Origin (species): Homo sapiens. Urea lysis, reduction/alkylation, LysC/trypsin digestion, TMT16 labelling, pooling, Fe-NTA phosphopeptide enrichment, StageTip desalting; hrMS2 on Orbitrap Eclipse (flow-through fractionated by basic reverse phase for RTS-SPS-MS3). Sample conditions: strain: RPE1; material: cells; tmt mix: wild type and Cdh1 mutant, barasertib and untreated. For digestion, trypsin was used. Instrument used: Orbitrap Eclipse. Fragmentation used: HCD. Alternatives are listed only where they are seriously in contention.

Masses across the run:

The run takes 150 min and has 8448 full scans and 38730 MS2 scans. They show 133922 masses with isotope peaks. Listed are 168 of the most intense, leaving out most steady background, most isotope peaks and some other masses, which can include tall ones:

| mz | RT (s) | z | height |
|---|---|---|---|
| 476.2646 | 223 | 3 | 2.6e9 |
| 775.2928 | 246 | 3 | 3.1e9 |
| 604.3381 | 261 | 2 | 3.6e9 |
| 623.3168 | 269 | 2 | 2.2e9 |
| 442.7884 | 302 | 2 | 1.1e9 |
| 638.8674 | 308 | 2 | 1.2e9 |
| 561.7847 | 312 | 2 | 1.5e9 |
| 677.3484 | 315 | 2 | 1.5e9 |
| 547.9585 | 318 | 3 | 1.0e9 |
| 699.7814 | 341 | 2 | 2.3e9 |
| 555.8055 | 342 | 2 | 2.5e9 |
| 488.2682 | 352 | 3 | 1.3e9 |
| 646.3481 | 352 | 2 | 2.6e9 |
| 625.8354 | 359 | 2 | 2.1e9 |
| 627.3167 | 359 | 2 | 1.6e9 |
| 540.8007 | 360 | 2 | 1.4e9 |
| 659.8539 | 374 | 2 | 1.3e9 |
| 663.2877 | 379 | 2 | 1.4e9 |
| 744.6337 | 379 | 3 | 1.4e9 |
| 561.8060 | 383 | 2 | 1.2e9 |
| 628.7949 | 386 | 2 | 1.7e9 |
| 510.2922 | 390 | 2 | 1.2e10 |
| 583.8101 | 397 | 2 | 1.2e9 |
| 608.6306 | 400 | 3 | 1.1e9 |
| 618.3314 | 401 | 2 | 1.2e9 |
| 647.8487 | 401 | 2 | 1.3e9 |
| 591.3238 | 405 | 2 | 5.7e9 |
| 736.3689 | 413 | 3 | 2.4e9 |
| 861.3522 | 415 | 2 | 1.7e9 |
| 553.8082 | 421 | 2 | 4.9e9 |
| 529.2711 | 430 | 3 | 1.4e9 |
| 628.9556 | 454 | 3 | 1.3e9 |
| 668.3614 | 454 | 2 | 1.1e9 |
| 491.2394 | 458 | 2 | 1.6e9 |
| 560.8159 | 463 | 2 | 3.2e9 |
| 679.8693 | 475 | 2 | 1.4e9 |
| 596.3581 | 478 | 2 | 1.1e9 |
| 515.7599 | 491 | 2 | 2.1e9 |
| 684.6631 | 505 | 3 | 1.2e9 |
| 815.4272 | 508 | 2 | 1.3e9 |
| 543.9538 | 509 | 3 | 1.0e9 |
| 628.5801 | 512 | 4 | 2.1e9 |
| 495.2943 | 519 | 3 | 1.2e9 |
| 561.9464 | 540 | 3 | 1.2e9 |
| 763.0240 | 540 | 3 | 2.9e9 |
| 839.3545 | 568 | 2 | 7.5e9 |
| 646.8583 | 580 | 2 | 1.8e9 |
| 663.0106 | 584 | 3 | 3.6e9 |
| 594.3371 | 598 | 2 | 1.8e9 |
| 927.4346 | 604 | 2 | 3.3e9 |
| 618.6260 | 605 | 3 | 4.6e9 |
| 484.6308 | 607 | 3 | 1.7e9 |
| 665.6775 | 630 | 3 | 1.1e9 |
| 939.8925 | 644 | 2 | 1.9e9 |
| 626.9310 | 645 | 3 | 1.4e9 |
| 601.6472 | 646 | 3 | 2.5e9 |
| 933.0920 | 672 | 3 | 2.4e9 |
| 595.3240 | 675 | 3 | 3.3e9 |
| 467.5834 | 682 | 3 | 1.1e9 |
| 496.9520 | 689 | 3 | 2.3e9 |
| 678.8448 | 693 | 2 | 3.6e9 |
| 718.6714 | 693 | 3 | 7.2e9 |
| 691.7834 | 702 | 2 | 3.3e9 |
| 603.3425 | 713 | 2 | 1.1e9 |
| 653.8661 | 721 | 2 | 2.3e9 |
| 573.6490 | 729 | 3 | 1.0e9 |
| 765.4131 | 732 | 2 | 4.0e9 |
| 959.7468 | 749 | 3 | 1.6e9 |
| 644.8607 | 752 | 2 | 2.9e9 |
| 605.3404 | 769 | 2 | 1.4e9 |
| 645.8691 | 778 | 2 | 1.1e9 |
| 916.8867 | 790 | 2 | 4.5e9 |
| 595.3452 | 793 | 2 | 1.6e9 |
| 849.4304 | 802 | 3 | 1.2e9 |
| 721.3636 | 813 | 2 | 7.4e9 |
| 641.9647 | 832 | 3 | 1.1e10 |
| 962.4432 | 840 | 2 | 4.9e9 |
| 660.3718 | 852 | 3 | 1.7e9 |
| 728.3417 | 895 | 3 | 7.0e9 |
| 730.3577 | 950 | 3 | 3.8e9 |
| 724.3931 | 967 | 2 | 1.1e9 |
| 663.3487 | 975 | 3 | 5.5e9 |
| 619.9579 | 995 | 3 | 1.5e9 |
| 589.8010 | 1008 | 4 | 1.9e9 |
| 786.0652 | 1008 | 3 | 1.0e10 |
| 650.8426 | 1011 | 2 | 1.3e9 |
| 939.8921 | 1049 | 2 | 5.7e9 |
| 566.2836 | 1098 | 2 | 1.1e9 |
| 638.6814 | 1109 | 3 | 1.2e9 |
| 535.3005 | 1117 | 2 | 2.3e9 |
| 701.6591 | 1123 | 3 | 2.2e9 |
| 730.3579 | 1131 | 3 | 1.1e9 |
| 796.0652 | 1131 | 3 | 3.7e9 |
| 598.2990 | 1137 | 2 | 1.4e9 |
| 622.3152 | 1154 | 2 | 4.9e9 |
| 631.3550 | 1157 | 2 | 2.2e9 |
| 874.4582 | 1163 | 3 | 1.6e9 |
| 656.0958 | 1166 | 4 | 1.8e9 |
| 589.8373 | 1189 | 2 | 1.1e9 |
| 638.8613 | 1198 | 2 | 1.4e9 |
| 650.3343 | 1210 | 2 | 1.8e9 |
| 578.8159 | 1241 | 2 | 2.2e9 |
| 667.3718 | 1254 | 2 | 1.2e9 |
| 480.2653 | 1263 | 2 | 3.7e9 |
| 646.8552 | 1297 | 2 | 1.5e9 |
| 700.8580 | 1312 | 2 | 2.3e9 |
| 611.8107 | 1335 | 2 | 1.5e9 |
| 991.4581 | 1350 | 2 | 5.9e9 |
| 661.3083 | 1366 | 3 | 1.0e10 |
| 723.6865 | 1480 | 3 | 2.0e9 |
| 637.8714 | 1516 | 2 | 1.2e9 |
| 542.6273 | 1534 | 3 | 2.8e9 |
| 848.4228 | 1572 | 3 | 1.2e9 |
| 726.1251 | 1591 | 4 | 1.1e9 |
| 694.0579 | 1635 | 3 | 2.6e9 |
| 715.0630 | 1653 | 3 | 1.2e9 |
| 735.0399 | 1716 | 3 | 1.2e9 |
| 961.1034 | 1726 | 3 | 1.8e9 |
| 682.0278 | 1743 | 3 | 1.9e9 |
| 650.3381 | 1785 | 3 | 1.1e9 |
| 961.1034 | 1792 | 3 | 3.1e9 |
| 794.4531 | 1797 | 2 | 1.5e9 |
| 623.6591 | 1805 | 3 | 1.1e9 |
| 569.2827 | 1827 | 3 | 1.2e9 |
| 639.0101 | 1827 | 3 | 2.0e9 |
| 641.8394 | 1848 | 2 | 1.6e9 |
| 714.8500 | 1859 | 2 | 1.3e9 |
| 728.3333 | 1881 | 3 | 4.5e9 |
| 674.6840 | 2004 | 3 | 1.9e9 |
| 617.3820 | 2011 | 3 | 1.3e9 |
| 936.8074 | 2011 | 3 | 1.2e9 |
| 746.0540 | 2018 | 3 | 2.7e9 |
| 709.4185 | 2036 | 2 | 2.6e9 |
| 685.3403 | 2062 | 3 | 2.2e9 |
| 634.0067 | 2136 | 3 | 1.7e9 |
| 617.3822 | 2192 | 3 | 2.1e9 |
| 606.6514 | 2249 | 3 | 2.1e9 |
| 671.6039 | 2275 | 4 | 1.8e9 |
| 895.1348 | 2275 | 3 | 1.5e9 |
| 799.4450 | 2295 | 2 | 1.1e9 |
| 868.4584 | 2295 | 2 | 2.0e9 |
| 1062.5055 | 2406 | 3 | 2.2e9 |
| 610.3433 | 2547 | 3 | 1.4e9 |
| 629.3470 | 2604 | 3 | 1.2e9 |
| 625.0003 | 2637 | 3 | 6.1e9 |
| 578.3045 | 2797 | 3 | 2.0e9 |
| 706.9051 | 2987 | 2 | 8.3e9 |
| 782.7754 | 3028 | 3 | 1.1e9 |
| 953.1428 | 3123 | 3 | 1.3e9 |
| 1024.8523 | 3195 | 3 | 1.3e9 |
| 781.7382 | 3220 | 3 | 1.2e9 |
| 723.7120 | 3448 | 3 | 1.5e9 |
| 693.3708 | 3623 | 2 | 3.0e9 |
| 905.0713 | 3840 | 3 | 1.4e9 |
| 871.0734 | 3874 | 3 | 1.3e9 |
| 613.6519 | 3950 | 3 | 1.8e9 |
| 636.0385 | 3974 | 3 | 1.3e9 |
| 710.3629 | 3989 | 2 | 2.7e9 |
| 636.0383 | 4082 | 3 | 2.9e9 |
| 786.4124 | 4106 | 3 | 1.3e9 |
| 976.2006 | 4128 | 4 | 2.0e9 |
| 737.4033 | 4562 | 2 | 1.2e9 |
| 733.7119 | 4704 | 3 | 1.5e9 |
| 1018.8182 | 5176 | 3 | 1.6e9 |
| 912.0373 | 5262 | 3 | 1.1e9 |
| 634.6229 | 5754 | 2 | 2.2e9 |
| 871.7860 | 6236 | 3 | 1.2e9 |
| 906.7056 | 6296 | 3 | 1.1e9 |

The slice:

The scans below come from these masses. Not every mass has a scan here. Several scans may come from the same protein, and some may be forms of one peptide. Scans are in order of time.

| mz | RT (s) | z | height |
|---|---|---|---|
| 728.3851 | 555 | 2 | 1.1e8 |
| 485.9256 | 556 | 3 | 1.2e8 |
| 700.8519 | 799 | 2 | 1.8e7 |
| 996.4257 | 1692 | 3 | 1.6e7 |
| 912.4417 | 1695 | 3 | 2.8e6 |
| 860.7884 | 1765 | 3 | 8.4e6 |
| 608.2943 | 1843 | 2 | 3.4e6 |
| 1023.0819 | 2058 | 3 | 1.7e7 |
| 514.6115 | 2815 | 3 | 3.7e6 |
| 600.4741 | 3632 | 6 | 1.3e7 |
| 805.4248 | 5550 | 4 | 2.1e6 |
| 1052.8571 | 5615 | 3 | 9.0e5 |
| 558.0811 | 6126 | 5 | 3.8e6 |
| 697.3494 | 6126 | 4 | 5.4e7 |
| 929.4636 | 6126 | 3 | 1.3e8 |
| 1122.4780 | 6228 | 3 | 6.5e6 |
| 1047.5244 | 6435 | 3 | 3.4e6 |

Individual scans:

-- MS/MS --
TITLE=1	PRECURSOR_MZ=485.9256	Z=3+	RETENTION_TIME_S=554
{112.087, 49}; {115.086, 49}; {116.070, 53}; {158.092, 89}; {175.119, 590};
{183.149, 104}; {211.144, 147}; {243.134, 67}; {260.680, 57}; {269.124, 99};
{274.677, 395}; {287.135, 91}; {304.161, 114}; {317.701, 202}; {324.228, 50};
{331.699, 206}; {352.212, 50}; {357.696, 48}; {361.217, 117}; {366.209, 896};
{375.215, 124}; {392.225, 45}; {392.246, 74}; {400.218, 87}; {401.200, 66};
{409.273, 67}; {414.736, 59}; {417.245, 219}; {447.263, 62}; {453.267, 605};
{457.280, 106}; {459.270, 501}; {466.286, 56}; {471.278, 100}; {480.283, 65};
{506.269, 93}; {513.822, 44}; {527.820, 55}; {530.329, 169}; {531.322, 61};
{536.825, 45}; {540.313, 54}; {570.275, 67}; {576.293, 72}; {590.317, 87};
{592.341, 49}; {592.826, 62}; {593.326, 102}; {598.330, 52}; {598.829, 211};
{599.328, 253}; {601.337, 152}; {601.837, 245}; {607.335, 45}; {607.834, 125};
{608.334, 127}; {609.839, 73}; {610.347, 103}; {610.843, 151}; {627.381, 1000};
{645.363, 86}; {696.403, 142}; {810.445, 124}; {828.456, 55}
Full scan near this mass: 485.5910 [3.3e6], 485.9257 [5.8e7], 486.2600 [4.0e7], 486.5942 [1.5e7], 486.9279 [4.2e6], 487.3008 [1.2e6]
Proposed sequence: [TMTpro]-SRNS[Phospho]PLLER - high
Fragment annotation:
175.119 y1
304.161 y2
417.245 y3
530.329 y4
627.381 y5
392.246 b1
274.677 b2++
331.699 b3++
158.092 y1-NH3
287.135 y2-NH3
400.218 y3-NH3
696.403 y6-H3PO4
810.445 y7-H3PO4
531.322 b2-NH3
645.363 b3-NH3
366.209 b4-H3PO4++
828.456 b5-H3PO4
414.736 b5-H3PO4++
471.278 b6-H3PO4++
527.820 b7-H3PO4++
592.341 b8-H3PO4++
453.267 p-H3PO4+++
183.149 internal PL-CO
211.144 internal PL
243.134 internal LE
324.228 internal PLL
112.087 imm(R-NH3)

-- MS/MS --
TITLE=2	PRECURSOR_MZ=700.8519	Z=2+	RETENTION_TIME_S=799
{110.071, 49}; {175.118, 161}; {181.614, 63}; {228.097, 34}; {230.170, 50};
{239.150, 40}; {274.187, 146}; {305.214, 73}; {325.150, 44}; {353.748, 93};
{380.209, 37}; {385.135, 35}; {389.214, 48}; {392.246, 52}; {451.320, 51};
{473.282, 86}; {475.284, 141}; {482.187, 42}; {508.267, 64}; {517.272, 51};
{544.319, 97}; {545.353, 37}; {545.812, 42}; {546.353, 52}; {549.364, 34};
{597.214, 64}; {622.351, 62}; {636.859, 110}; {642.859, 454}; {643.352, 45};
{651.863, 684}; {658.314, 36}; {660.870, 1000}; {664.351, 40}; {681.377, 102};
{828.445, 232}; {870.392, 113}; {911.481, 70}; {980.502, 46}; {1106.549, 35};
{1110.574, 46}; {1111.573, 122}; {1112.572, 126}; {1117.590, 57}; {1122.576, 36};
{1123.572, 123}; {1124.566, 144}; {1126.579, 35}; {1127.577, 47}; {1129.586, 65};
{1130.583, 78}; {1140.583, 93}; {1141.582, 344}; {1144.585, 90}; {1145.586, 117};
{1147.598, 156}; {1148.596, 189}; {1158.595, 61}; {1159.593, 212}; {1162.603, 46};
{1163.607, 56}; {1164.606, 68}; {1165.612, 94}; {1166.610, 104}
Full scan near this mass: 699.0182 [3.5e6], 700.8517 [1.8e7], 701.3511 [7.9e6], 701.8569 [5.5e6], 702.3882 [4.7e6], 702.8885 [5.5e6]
Proposed sequence: [TMTpro]-ST[Phospho]FHAGQLR - high
Fragment annotation:
175.118 y1
473.282 y4
544.319 y5
681.377 y6
828.445 y7
392.246 b1
664.351 y6-NH3
911.481 y8-H3PO4
475.284 b2-H3PO4
622.351 b3-H3PO4
380.209 b4-H3PO4++
508.267 b7-H3PO4++
651.863 p-H3PO4++
110.071 imm(H)
305.214 intact tag

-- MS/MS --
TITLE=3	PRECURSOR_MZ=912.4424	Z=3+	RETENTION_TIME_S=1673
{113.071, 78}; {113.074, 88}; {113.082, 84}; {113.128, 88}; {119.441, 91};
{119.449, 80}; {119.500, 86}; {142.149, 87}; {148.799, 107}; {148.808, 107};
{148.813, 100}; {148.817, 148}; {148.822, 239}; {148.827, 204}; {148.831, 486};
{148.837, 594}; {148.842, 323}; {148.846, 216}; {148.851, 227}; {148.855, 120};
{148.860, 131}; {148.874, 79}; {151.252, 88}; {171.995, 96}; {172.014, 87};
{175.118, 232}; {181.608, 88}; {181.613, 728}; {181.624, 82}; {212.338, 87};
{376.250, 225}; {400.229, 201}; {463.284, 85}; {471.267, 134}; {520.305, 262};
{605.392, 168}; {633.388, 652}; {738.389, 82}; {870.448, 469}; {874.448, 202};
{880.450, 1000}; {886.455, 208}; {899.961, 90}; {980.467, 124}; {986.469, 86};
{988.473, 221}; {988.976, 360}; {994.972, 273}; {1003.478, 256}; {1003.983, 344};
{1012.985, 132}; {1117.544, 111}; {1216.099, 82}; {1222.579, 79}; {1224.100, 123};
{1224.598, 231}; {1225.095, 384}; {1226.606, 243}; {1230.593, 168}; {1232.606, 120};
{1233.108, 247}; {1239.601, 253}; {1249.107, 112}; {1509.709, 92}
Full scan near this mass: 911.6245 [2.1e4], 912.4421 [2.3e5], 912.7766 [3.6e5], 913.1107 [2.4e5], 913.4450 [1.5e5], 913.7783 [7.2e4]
Proposed sequence: [TMTpro]-ASGLPPTESNC[Carbamidomethyl]EVPRPS[Phospho]TAPQR - very low; or [TMTpro]-ASGLPPTESNC[Carbamidomethyl]EVPRPST[Phospho]APQR - very low; or [TMTpro]-ASGLPPT[Phospho]ESNC[Carbamidomethyl]EVPRPSTAPQR - very low; or [TMTpro]-ASGLPPTES[Phospho]NC[Carbamidomethyl]EVPRPSTAPQR - very low
Fragment annotation for the leading candidate:
175.118 y1
400.229 y3
471.267 y4
376.250 b1
463.284 b2
520.305 b3
633.388 b4
738.389 y7-H3PO4
605.392 a4

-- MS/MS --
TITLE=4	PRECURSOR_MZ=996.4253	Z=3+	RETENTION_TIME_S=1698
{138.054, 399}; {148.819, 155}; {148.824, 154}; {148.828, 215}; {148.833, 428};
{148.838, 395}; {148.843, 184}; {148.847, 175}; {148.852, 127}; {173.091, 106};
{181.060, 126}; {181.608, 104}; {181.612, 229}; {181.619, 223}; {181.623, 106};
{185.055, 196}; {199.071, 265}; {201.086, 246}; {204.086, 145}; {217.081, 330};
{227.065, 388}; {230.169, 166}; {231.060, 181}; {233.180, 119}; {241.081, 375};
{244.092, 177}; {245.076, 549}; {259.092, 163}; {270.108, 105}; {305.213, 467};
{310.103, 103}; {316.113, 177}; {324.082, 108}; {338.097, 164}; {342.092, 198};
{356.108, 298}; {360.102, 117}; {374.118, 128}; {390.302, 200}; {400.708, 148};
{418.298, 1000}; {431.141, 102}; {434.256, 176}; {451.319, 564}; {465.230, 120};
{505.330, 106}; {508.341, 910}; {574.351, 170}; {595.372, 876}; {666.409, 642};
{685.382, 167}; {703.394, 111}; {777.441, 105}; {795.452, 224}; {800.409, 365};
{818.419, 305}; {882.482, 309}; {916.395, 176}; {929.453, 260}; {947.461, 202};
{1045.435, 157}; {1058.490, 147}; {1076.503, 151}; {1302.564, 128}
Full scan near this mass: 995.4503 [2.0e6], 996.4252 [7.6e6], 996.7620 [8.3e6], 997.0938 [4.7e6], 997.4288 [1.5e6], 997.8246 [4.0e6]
Proposed sequence: [TMTpro]-LSS[Phospho]EDEEEDEAEDDQSEASGK[TMTpro] - fairly high
Fragment annotation:
451.319 y1
508.341 y2
595.372 y3
666.409 y4
795.452 y5
882.482 y6
418.298 b1
505.330 b2
916.395 b5
1045.435 b6
777.441 y5-H2O
574.351 b3-H3PO4
703.394 b4-H3PO4
818.419 b5-H3PO4
947.461 b6-H3PO4
1076.503 b7-H3PO4
390.302 a1
316.113 internal DEA
342.092 internal EDD-H2O
356.108 internal EDE-H2O
360.102 internal EDD
374.118 internal EDE
431.141 internal AEDD
305.213 intact tag

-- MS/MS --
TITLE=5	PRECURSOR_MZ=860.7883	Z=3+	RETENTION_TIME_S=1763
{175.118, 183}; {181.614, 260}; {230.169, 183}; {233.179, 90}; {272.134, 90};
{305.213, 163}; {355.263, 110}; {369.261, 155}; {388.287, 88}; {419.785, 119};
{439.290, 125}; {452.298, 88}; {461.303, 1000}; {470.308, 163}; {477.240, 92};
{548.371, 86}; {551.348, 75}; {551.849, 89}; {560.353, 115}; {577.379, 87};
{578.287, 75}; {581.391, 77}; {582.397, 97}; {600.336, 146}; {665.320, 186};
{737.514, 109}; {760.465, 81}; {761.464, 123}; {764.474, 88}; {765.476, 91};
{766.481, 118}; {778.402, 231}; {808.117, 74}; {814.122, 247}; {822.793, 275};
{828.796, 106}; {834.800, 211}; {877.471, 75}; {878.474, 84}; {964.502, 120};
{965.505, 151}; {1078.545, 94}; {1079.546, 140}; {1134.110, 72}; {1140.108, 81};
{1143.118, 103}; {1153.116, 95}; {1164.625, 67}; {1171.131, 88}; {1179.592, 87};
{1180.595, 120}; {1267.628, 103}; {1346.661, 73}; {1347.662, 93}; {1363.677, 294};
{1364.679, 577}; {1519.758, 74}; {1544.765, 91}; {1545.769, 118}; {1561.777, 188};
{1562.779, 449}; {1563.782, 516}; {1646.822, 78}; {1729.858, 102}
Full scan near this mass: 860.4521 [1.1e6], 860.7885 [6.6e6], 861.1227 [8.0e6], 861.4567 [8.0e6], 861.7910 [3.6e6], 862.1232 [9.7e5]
Proposed sequence: [TMTpro]-K[TMTpro]TT[Phospho]PTPSTNSVLSTSTNR - fairly high
Fragment annotation:
175.118 y1
477.240 y4
578.287 y5
665.320 y6
778.402 y7
877.471 y8
964.502 y9
1078.545 y10
1179.592 y11
1363.677 y13
1561.777 y15
737.514 b1
369.261 b1++
419.785 b2++
272.134 y2-NH3
1346.661 y13-NH3
461.303 b3-H3PO4++
560.353 b5-H3PO4++
600.336 b5-H2O++
305.213 intact tag
878.474 y8 isotope
1180.595 y11 isotope
1347.662 y13-NH3 isotope

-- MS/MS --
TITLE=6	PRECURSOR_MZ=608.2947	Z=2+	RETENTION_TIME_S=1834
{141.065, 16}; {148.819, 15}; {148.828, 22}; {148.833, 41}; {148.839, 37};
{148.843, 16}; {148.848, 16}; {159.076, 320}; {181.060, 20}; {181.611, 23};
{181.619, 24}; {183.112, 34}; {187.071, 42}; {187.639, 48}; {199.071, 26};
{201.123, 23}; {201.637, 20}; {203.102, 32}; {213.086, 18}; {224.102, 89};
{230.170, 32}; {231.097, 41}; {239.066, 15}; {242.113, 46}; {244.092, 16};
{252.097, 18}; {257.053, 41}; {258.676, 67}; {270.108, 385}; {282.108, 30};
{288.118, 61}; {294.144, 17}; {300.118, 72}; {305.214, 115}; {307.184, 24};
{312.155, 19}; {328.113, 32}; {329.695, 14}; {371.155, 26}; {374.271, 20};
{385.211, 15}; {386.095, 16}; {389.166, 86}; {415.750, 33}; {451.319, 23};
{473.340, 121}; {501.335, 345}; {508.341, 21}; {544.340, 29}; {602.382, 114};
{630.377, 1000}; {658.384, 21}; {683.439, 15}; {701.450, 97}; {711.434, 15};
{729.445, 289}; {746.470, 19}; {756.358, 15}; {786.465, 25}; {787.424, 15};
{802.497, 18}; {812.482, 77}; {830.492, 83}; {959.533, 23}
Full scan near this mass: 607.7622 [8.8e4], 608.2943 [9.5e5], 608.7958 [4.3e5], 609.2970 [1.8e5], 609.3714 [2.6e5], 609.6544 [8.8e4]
Proposed sequence: [TMTpro]-PVEVTES[Phospho]A - high
Fragment annotation:
257.053 y2
386.095 y3
501.335 b2
630.377 b3
729.445 b4
830.492 b5
959.533 b6
159.076 y2-H3PO4
288.118 y3-H3PO4
389.166 y4-H3PO4
711.434 b4-H2O
812.482 b5-H2O
374.271 a1
473.340 a2
602.382 a3
701.450 a4
802.497 a5
183.112 internal VT-H2O
201.123 internal VT
203.102 internal TE-CO
213.086 internal TE-H2O
231.097 internal TE
305.214 intact tag

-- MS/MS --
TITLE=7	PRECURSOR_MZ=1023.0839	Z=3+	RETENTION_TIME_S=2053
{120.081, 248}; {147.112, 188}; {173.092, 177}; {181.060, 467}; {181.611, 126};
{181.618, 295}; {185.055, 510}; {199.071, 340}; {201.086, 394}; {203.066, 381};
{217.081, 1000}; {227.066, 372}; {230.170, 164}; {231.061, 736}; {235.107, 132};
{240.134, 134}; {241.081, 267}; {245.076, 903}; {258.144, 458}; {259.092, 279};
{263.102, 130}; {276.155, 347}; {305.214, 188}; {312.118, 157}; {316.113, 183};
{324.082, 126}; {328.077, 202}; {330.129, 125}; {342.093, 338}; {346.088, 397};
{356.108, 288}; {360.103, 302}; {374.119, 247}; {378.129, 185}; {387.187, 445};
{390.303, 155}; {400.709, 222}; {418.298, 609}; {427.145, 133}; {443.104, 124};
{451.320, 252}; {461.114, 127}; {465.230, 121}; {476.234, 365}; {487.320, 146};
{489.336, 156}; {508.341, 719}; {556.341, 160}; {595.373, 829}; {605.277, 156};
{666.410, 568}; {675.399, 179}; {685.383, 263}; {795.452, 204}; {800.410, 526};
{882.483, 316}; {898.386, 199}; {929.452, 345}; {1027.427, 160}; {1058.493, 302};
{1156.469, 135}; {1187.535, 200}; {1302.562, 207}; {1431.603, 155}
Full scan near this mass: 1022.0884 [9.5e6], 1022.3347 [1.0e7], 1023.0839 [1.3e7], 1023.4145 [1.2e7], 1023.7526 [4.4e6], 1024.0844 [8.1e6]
Relative to scan 4, the neutral mass is about 79.98 Da heavier. The peaks in common include that scan's b1, y1, y2, y3, y4, y5 and y6.
Proposed sequence: [TMTpro]-LS[Phospho]S[Phospho]EDEEEDEAEDDQSEASGK[TMTpro] - high
Fragment annotation:
451.320 y1
508.341 y2
595.373 y3
666.410 y4
795.452 y5
882.483 y6
418.298 b1
487.320 b2-H3PO4
898.386 b5-H3PO4
1027.427 b6-H3PO4
1156.469 b7-H3PO4
390.303 a1
312.118 internal EAE-H2O
316.113 internal DEA
330.129 internal EAE
342.093 internal EDD-H2O
356.108 internal EDE-H2O
360.103 internal EDD
374.119 internal EDE
305.214 intact tag

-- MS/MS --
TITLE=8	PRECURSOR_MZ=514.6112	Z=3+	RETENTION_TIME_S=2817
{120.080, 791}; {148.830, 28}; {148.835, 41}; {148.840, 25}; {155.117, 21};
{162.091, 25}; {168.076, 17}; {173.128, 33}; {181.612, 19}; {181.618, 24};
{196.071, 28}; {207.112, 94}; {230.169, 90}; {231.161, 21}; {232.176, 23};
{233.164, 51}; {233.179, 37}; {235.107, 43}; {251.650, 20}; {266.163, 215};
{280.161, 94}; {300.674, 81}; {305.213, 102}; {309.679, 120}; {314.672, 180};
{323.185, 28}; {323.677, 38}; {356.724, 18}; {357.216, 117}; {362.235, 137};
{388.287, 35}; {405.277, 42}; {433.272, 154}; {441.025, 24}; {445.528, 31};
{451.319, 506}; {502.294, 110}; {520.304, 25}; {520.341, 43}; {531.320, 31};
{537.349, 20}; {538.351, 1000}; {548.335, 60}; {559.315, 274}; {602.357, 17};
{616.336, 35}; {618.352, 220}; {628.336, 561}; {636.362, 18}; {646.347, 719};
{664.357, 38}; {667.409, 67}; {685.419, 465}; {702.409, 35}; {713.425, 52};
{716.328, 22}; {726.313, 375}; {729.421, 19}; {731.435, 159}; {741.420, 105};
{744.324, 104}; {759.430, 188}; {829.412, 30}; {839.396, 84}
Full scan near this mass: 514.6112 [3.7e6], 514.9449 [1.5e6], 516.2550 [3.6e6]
Proposed sequence: [TMTpro]-GAS[Phospho]GSIFSK[TMTpro] - high
Fragment annotation:
451.319 y1
538.351 y2
685.419 y3
362.235 b1
433.272 b2
744.324 b5
520.341 y2-H2O
667.409 y3-H2O
502.294 b3-H3PO4
559.315 b4-H3PO4
646.347 b5-H3PO4
726.313 b5-H2O
759.430 b6-H3PO4
839.396 b6-H2O
405.277 a2
716.328 a5
207.112 internal FS-CO
235.107 internal FS
120.080 imm(F)
305.213 intact tag

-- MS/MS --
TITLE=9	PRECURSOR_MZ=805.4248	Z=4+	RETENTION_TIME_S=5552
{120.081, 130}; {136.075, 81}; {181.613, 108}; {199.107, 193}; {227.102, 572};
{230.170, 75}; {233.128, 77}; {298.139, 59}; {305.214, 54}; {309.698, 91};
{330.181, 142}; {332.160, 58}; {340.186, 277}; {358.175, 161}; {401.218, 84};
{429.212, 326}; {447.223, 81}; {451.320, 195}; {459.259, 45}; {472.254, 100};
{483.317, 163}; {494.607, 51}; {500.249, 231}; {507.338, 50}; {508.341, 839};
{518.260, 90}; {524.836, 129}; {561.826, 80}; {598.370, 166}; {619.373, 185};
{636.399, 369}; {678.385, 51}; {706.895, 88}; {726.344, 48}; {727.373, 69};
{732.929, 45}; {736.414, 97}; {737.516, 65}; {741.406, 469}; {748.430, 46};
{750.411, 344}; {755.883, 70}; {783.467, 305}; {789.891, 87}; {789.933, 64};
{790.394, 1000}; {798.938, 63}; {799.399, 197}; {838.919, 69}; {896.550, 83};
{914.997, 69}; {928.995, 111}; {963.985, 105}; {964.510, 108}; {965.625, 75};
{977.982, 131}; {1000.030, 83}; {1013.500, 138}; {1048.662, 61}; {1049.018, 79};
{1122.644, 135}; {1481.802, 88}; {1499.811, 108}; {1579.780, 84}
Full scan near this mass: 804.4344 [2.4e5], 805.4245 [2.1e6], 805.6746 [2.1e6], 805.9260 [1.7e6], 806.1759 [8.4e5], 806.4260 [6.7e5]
Proposed sequence: [TMTpro]-K[TMTpro]LDT[Phospho]FC[Carbamidomethyl]GSPPYAAPELFQGK[TMTpro] - high
Fragment annotation:
451.320 y1
508.341 y2
636.399 y3
783.467 y4
896.550 y5
1122.644 y7
561.826 y7++
737.516 b1
965.625 b3
483.317 b3++
727.373 b6++
755.883 b7++
799.399 b8++
977.982 b11++
1013.500 b12++
1049.018 b13++
619.373 y3-NH3
1048.662 b4-H3PO4
524.836 b4-H3PO4++
598.370 b5-H3PO4++
678.385 b6-H3PO4++
706.895 b7-H3PO4++
1499.811 b8-H3PO4
1579.780 b8-H2O
750.411 b8-H3PO4++
790.394 b8-H2O++
798.938 b9-H3PO4++
838.919 b9-H2O++
928.995 b11-H3PO4++
964.510 b12-H3PO4++
1000.030 b13-H3PO4++
199.107 internal PE-CO
227.102 internal PE
298.139 internal APE
332.160 internal PYA
340.186 internal PEL
358.175 internal PPY
429.212 internal PPYA
500.249 internal PPYAA
518.260 internal ELFQ
120.081 imm(F)
136.075 imm(Y)
305.214 intact tag

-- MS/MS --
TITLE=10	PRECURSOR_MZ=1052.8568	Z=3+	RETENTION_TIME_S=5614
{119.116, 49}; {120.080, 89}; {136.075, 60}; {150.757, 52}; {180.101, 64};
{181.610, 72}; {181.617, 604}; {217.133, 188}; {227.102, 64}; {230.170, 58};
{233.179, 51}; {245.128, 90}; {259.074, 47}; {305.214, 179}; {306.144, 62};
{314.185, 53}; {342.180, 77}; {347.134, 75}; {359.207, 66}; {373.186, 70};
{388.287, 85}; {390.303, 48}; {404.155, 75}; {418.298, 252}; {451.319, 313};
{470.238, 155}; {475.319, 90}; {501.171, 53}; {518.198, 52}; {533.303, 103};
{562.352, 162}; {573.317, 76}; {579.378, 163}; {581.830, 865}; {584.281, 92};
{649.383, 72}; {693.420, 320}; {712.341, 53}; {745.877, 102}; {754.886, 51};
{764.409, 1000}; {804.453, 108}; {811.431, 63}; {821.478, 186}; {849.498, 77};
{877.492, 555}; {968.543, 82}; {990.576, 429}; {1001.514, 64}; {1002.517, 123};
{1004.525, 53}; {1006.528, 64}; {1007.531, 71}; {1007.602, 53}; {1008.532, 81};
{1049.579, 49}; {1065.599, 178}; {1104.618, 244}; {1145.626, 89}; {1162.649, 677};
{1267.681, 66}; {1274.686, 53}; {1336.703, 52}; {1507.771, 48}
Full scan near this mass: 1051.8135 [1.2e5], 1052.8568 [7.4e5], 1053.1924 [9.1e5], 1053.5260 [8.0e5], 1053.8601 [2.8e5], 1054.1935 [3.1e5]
Proposed sequence: [TMTpro]-LGSSDILNYS[Phospho]GNLM[Oxidation]EPPFQNQK[TMTpro] - high
Fragment annotation:
451.319 y1
579.378 y2
693.420 y3
821.478 y4
968.543 y5
1065.599 y6
533.303 y6++
1162.649 y7
581.830 y7++
418.298 b1
475.319 b2
562.352 b3
649.383 b4
764.409 b5
877.492 b6
990.576 b7
1104.618 b8
1267.681 b9
804.453 y4-NH3
1145.626 y7-NH3
573.317 y7-NH3++
1336.703 b10-H3PO4
1507.771 b12-H3PO4
390.303 a1
849.498 a6
217.133 internal PF-CO
227.102 internal EP
245.128 internal PF
342.180 internal PPF
373.186 internal PFQ
470.238 internal PPFQ
584.281 internal PPFQN
712.341 internal PPFQNQ
120.080 imm(F)
136.075 imm(Y)
305.214 intact tag

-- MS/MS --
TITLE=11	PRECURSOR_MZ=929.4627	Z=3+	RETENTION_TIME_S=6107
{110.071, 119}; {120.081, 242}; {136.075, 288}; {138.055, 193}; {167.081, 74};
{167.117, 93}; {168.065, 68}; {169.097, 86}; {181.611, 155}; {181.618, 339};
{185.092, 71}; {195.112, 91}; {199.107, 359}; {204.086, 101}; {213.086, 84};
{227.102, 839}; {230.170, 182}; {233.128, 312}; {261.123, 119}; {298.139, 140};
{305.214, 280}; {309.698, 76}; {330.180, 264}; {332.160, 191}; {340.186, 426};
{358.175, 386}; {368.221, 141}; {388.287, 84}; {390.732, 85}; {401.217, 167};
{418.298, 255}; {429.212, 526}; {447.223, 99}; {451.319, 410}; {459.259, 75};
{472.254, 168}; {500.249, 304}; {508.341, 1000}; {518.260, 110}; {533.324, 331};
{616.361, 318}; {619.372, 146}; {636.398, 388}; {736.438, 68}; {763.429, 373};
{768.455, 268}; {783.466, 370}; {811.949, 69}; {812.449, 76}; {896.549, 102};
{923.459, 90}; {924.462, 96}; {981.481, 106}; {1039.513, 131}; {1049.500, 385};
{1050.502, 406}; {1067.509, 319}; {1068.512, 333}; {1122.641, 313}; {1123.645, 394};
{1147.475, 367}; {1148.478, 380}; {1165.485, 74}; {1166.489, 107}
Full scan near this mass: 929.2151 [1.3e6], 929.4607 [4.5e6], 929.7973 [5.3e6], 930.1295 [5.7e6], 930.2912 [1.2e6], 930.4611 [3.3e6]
Compared with scan 9, the neutral mass is about 432.30 Da lighter. The peaks in common include that scan's y1, y2, y3, y4, y5 and y7. Moved by the same mass: that scan's b3 to 533.324 (b2 here).
Proposed sequence: [TMTpro]-LDT[Phospho]FC[Carbamidomethyl]GSPPYAAPELFQGK[TMTpro] - high
Fragment annotation:
451.319 y1
508.341 y2
636.398 y3
783.466 y4
896.549 y5
1122.641 y7
418.298 b1
533.324 b2
1165.485 b7
619.372 y3-NH3
616.361 b3-H3PO4
763.429 b4-H3PO4
1067.509 b7-H3PO4
1147.475 b7-H2O
923.459 p-H2O+++
298.139 internal APE
332.160 internal PYA
340.186 internal PEL
358.175 internal PPY
429.212 internal PPYA
500.249 internal PPYAA
518.260 internal ELFQ
120.081 imm(F)
136.075 imm(Y)
305.214 intact tag
1068.512 b7-H3PO4 isotope
1123.645 y7 isotope
1148.478 b7-H2O isotope
1166.489 b7 isotope

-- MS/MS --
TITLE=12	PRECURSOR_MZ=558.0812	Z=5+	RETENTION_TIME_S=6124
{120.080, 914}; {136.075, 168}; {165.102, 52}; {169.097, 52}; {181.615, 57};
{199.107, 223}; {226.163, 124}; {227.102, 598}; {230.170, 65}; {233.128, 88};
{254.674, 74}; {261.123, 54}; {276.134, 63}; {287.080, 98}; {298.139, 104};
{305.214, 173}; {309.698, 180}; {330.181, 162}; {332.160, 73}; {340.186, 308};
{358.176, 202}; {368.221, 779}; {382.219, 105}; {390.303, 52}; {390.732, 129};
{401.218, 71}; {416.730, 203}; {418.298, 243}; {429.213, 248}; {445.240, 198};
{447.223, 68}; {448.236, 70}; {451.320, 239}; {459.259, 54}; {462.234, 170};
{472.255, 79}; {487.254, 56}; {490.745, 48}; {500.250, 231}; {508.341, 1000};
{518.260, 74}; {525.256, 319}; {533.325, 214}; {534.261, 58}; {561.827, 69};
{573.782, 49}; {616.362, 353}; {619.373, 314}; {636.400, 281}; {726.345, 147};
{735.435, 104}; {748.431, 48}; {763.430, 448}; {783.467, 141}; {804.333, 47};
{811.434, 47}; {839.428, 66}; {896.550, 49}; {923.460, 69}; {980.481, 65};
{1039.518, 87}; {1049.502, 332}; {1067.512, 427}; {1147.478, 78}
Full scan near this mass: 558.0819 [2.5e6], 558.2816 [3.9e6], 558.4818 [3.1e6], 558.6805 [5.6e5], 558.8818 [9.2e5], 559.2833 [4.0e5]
Same neutral mass as scan 11, at another charge and at about the same time. Recurring here: scan 11's b1, b2, y1, y2, y3, y4 and y5.
Proposed sequence: [TMTpro]-LDT[Phospho]FC[Carbamidomethyl]GSPPYAAPELFQGK[TMTpro] - high
Fragment annotation:
451.320 y1
226.163 y1++
508.341 y2
254.674 y2++
636.400 y3
783.467 y4
896.550 y5
561.827 y7++
418.298 b1
533.325 b2
619.373 y3-NH3
616.362 b3-H3PO4
763.430 b4-H3PO4
923.460 b5-H3PO4
980.481 b6-H3PO4
1067.512 b7-H3PO4
1147.478 b7-H2O
390.303 a1
169.097 internal AP
199.107 internal PE-CO
227.102 internal PE
233.128 internal PY-CO
261.123 internal PY
276.134 internal FQ
298.139 internal APE
332.160 internal PYA
340.186 internal PEL
358.176 internal PPY
429.213 internal PPYA
487.254 internal PELF
500.250 internal PPYAA
518.260 internal ELFQ
120.080 imm(F)
136.075 imm(Y)
305.214 intact tag

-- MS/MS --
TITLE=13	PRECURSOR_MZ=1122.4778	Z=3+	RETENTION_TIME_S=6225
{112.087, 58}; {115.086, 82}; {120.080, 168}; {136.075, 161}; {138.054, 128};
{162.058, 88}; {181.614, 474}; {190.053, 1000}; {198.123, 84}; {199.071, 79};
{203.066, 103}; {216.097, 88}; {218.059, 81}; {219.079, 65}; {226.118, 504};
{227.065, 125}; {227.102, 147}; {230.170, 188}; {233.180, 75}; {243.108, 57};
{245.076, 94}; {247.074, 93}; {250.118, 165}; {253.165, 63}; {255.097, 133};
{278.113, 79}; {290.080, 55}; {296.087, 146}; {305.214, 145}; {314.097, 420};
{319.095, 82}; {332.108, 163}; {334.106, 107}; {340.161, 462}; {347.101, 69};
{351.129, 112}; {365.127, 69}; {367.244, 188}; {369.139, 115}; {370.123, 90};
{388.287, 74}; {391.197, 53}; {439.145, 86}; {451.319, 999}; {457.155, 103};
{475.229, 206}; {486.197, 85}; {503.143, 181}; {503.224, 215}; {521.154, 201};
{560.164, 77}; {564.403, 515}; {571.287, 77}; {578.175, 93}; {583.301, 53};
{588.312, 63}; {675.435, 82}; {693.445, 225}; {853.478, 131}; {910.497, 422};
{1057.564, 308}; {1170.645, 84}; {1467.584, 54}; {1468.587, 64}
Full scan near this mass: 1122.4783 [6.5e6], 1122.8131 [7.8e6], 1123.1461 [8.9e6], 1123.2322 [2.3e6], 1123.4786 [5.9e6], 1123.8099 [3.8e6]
Proposed sequence: unassigned

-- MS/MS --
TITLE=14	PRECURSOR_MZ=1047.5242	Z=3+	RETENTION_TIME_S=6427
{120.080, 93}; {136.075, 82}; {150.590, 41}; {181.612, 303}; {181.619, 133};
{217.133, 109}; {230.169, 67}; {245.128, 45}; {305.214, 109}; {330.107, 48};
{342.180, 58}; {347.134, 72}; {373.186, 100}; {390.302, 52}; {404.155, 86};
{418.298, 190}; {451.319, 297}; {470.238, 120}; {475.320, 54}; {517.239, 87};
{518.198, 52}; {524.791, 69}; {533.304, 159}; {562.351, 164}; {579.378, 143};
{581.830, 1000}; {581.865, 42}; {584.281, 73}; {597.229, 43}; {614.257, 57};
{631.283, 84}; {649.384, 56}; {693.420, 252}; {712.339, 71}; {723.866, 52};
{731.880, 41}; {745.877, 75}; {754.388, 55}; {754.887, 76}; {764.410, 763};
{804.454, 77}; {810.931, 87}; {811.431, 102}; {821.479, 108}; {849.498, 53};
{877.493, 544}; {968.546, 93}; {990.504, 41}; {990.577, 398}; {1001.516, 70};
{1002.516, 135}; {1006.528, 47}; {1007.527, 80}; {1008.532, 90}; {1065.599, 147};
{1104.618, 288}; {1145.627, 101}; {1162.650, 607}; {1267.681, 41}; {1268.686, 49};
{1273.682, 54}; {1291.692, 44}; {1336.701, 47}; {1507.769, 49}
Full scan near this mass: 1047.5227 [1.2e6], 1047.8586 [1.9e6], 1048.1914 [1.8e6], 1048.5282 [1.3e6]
Compared with scan 10, this peptide measures about 16.00 Da lighter. Recurring here: that scan's y2, y3, y4, y5, y6, y6++, y7 and y7++.
Proposed sequence: [TMTpro]-LGSSDILNYS[Phospho]GNLMEPPFQNQK[TMTpro] - high
Fragment annotation:
451.319 y1
579.378 y2
693.420 y3
821.479 y4
968.546 y5
1065.599 y6
533.304 y6++
1162.650 y7
581.830 y7++
1291.692 y8
418.298 b1
475.320 b2
562.351 b3
649.384 b4
764.410 b5
877.493 b6
990.577 b7
1104.618 b8
1267.681 b9
804.454 y4-NH3
524.791 y6-NH3++
1145.627 y7-NH3
1273.682 y8-H2O
1336.701 b10-H3PO4
1507.769 b12-H3PO4
390.302 a1
849.498 a6
217.133 internal PF-CO
245.128 internal PF
342.180 internal PPF
373.186 internal PFQ
470.238 internal PPFQ
584.281 internal PPFQN
712.339 internal PPFQNQ
120.080 imm(F)
136.075 imm(Y)
305.214 intact tag
1268.686 b9 isotope

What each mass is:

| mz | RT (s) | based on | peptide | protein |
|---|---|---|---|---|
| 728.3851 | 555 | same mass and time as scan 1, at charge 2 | [TMTpro]-SRNS[Phospho]PLLER | MARK2 |
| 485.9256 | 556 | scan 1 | [TMTpro]-SRNS[Phospho]PLLER | MARK2 |
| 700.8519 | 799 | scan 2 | [TMTpro]-ST[Phospho]FHAGQLR | MARK2 |
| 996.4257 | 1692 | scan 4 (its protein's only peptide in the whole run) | [TMTpro]-LSS[Phospho]EDEEEDEAEDDQSEASGK[TMTpro] | NGDN (rests on one peptide) |
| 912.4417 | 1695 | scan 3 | [TMTpro]-ASGLPPTESNC[Carbamidomethyl]EVPRPS[Phospho]TAPQR (site uncertain) | MARK2 |
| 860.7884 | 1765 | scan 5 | [TMTpro]-K[TMTpro]TT[Phospho]PTPSTNSVLSTSTNR | MARK2 |
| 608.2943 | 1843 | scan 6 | [TMTpro]-PVEVTES[Phospho]A | OGT |
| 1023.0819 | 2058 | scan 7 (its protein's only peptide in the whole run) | [TMTpro]-LS[Phospho]S[Phospho]EDEEEDEAEDDQSEASGK[TMTpro] | NGDN (rests on one peptide) |
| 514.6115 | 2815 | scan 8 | [TMTpro]-GAS[Phospho]GSIFSK[TMTpro] | MARK2 |
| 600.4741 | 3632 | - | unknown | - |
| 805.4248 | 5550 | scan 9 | [TMTpro]-K[TMTpro]LDT[Phospho]FC[Carbamidomethyl]GSPPYAAPELFQGK[TMTpro] | MARK2 (or a close relative) |
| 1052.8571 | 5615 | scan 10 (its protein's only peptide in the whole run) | [TMTpro]-LGSSDILNYS[Phospho]GNLM[Oxidation]EPPFQNQK[TMTpro] | TXNDC9 (rests on one peptide) |
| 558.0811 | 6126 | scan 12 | [TMTpro]-LDT[Phospho]FC[Carbamidomethyl]GSPPYAAPELFQGK[TMTpro] | MARK2 (or a close relative) |
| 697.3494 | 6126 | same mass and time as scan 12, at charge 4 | [TMTpro]-LDT[Phospho]FC[Carbamidomethyl]GSPPYAAPELFQGK[TMTpro] | MARK2 (or a close relative) |
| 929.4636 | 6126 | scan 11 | [TMTpro]-LDT[Phospho]FC[Carbamidomethyl]GSPPYAAPELFQGK[TMTpro] | MARK2 (or a close relative) |
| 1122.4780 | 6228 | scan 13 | unknown | - |
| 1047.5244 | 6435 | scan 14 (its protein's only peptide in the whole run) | [TMTpro]-LGSSDILNYS[Phospho]GNLMEPPFQNQK[TMTpro] | TXNDC9 (rests on one peptide) |

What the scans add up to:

- Scans 1, 2, 3, 5, 8, 9, 11 and 12: 7 peptides of Serine/threonine-protein kinase MARK2 (MARK2, Q7KZI7). These scans cover residues 205-224, 465-491, 543-564, 595-603 and 629-637 of its 788 residues. 2 of the peptides could also come from a close relative.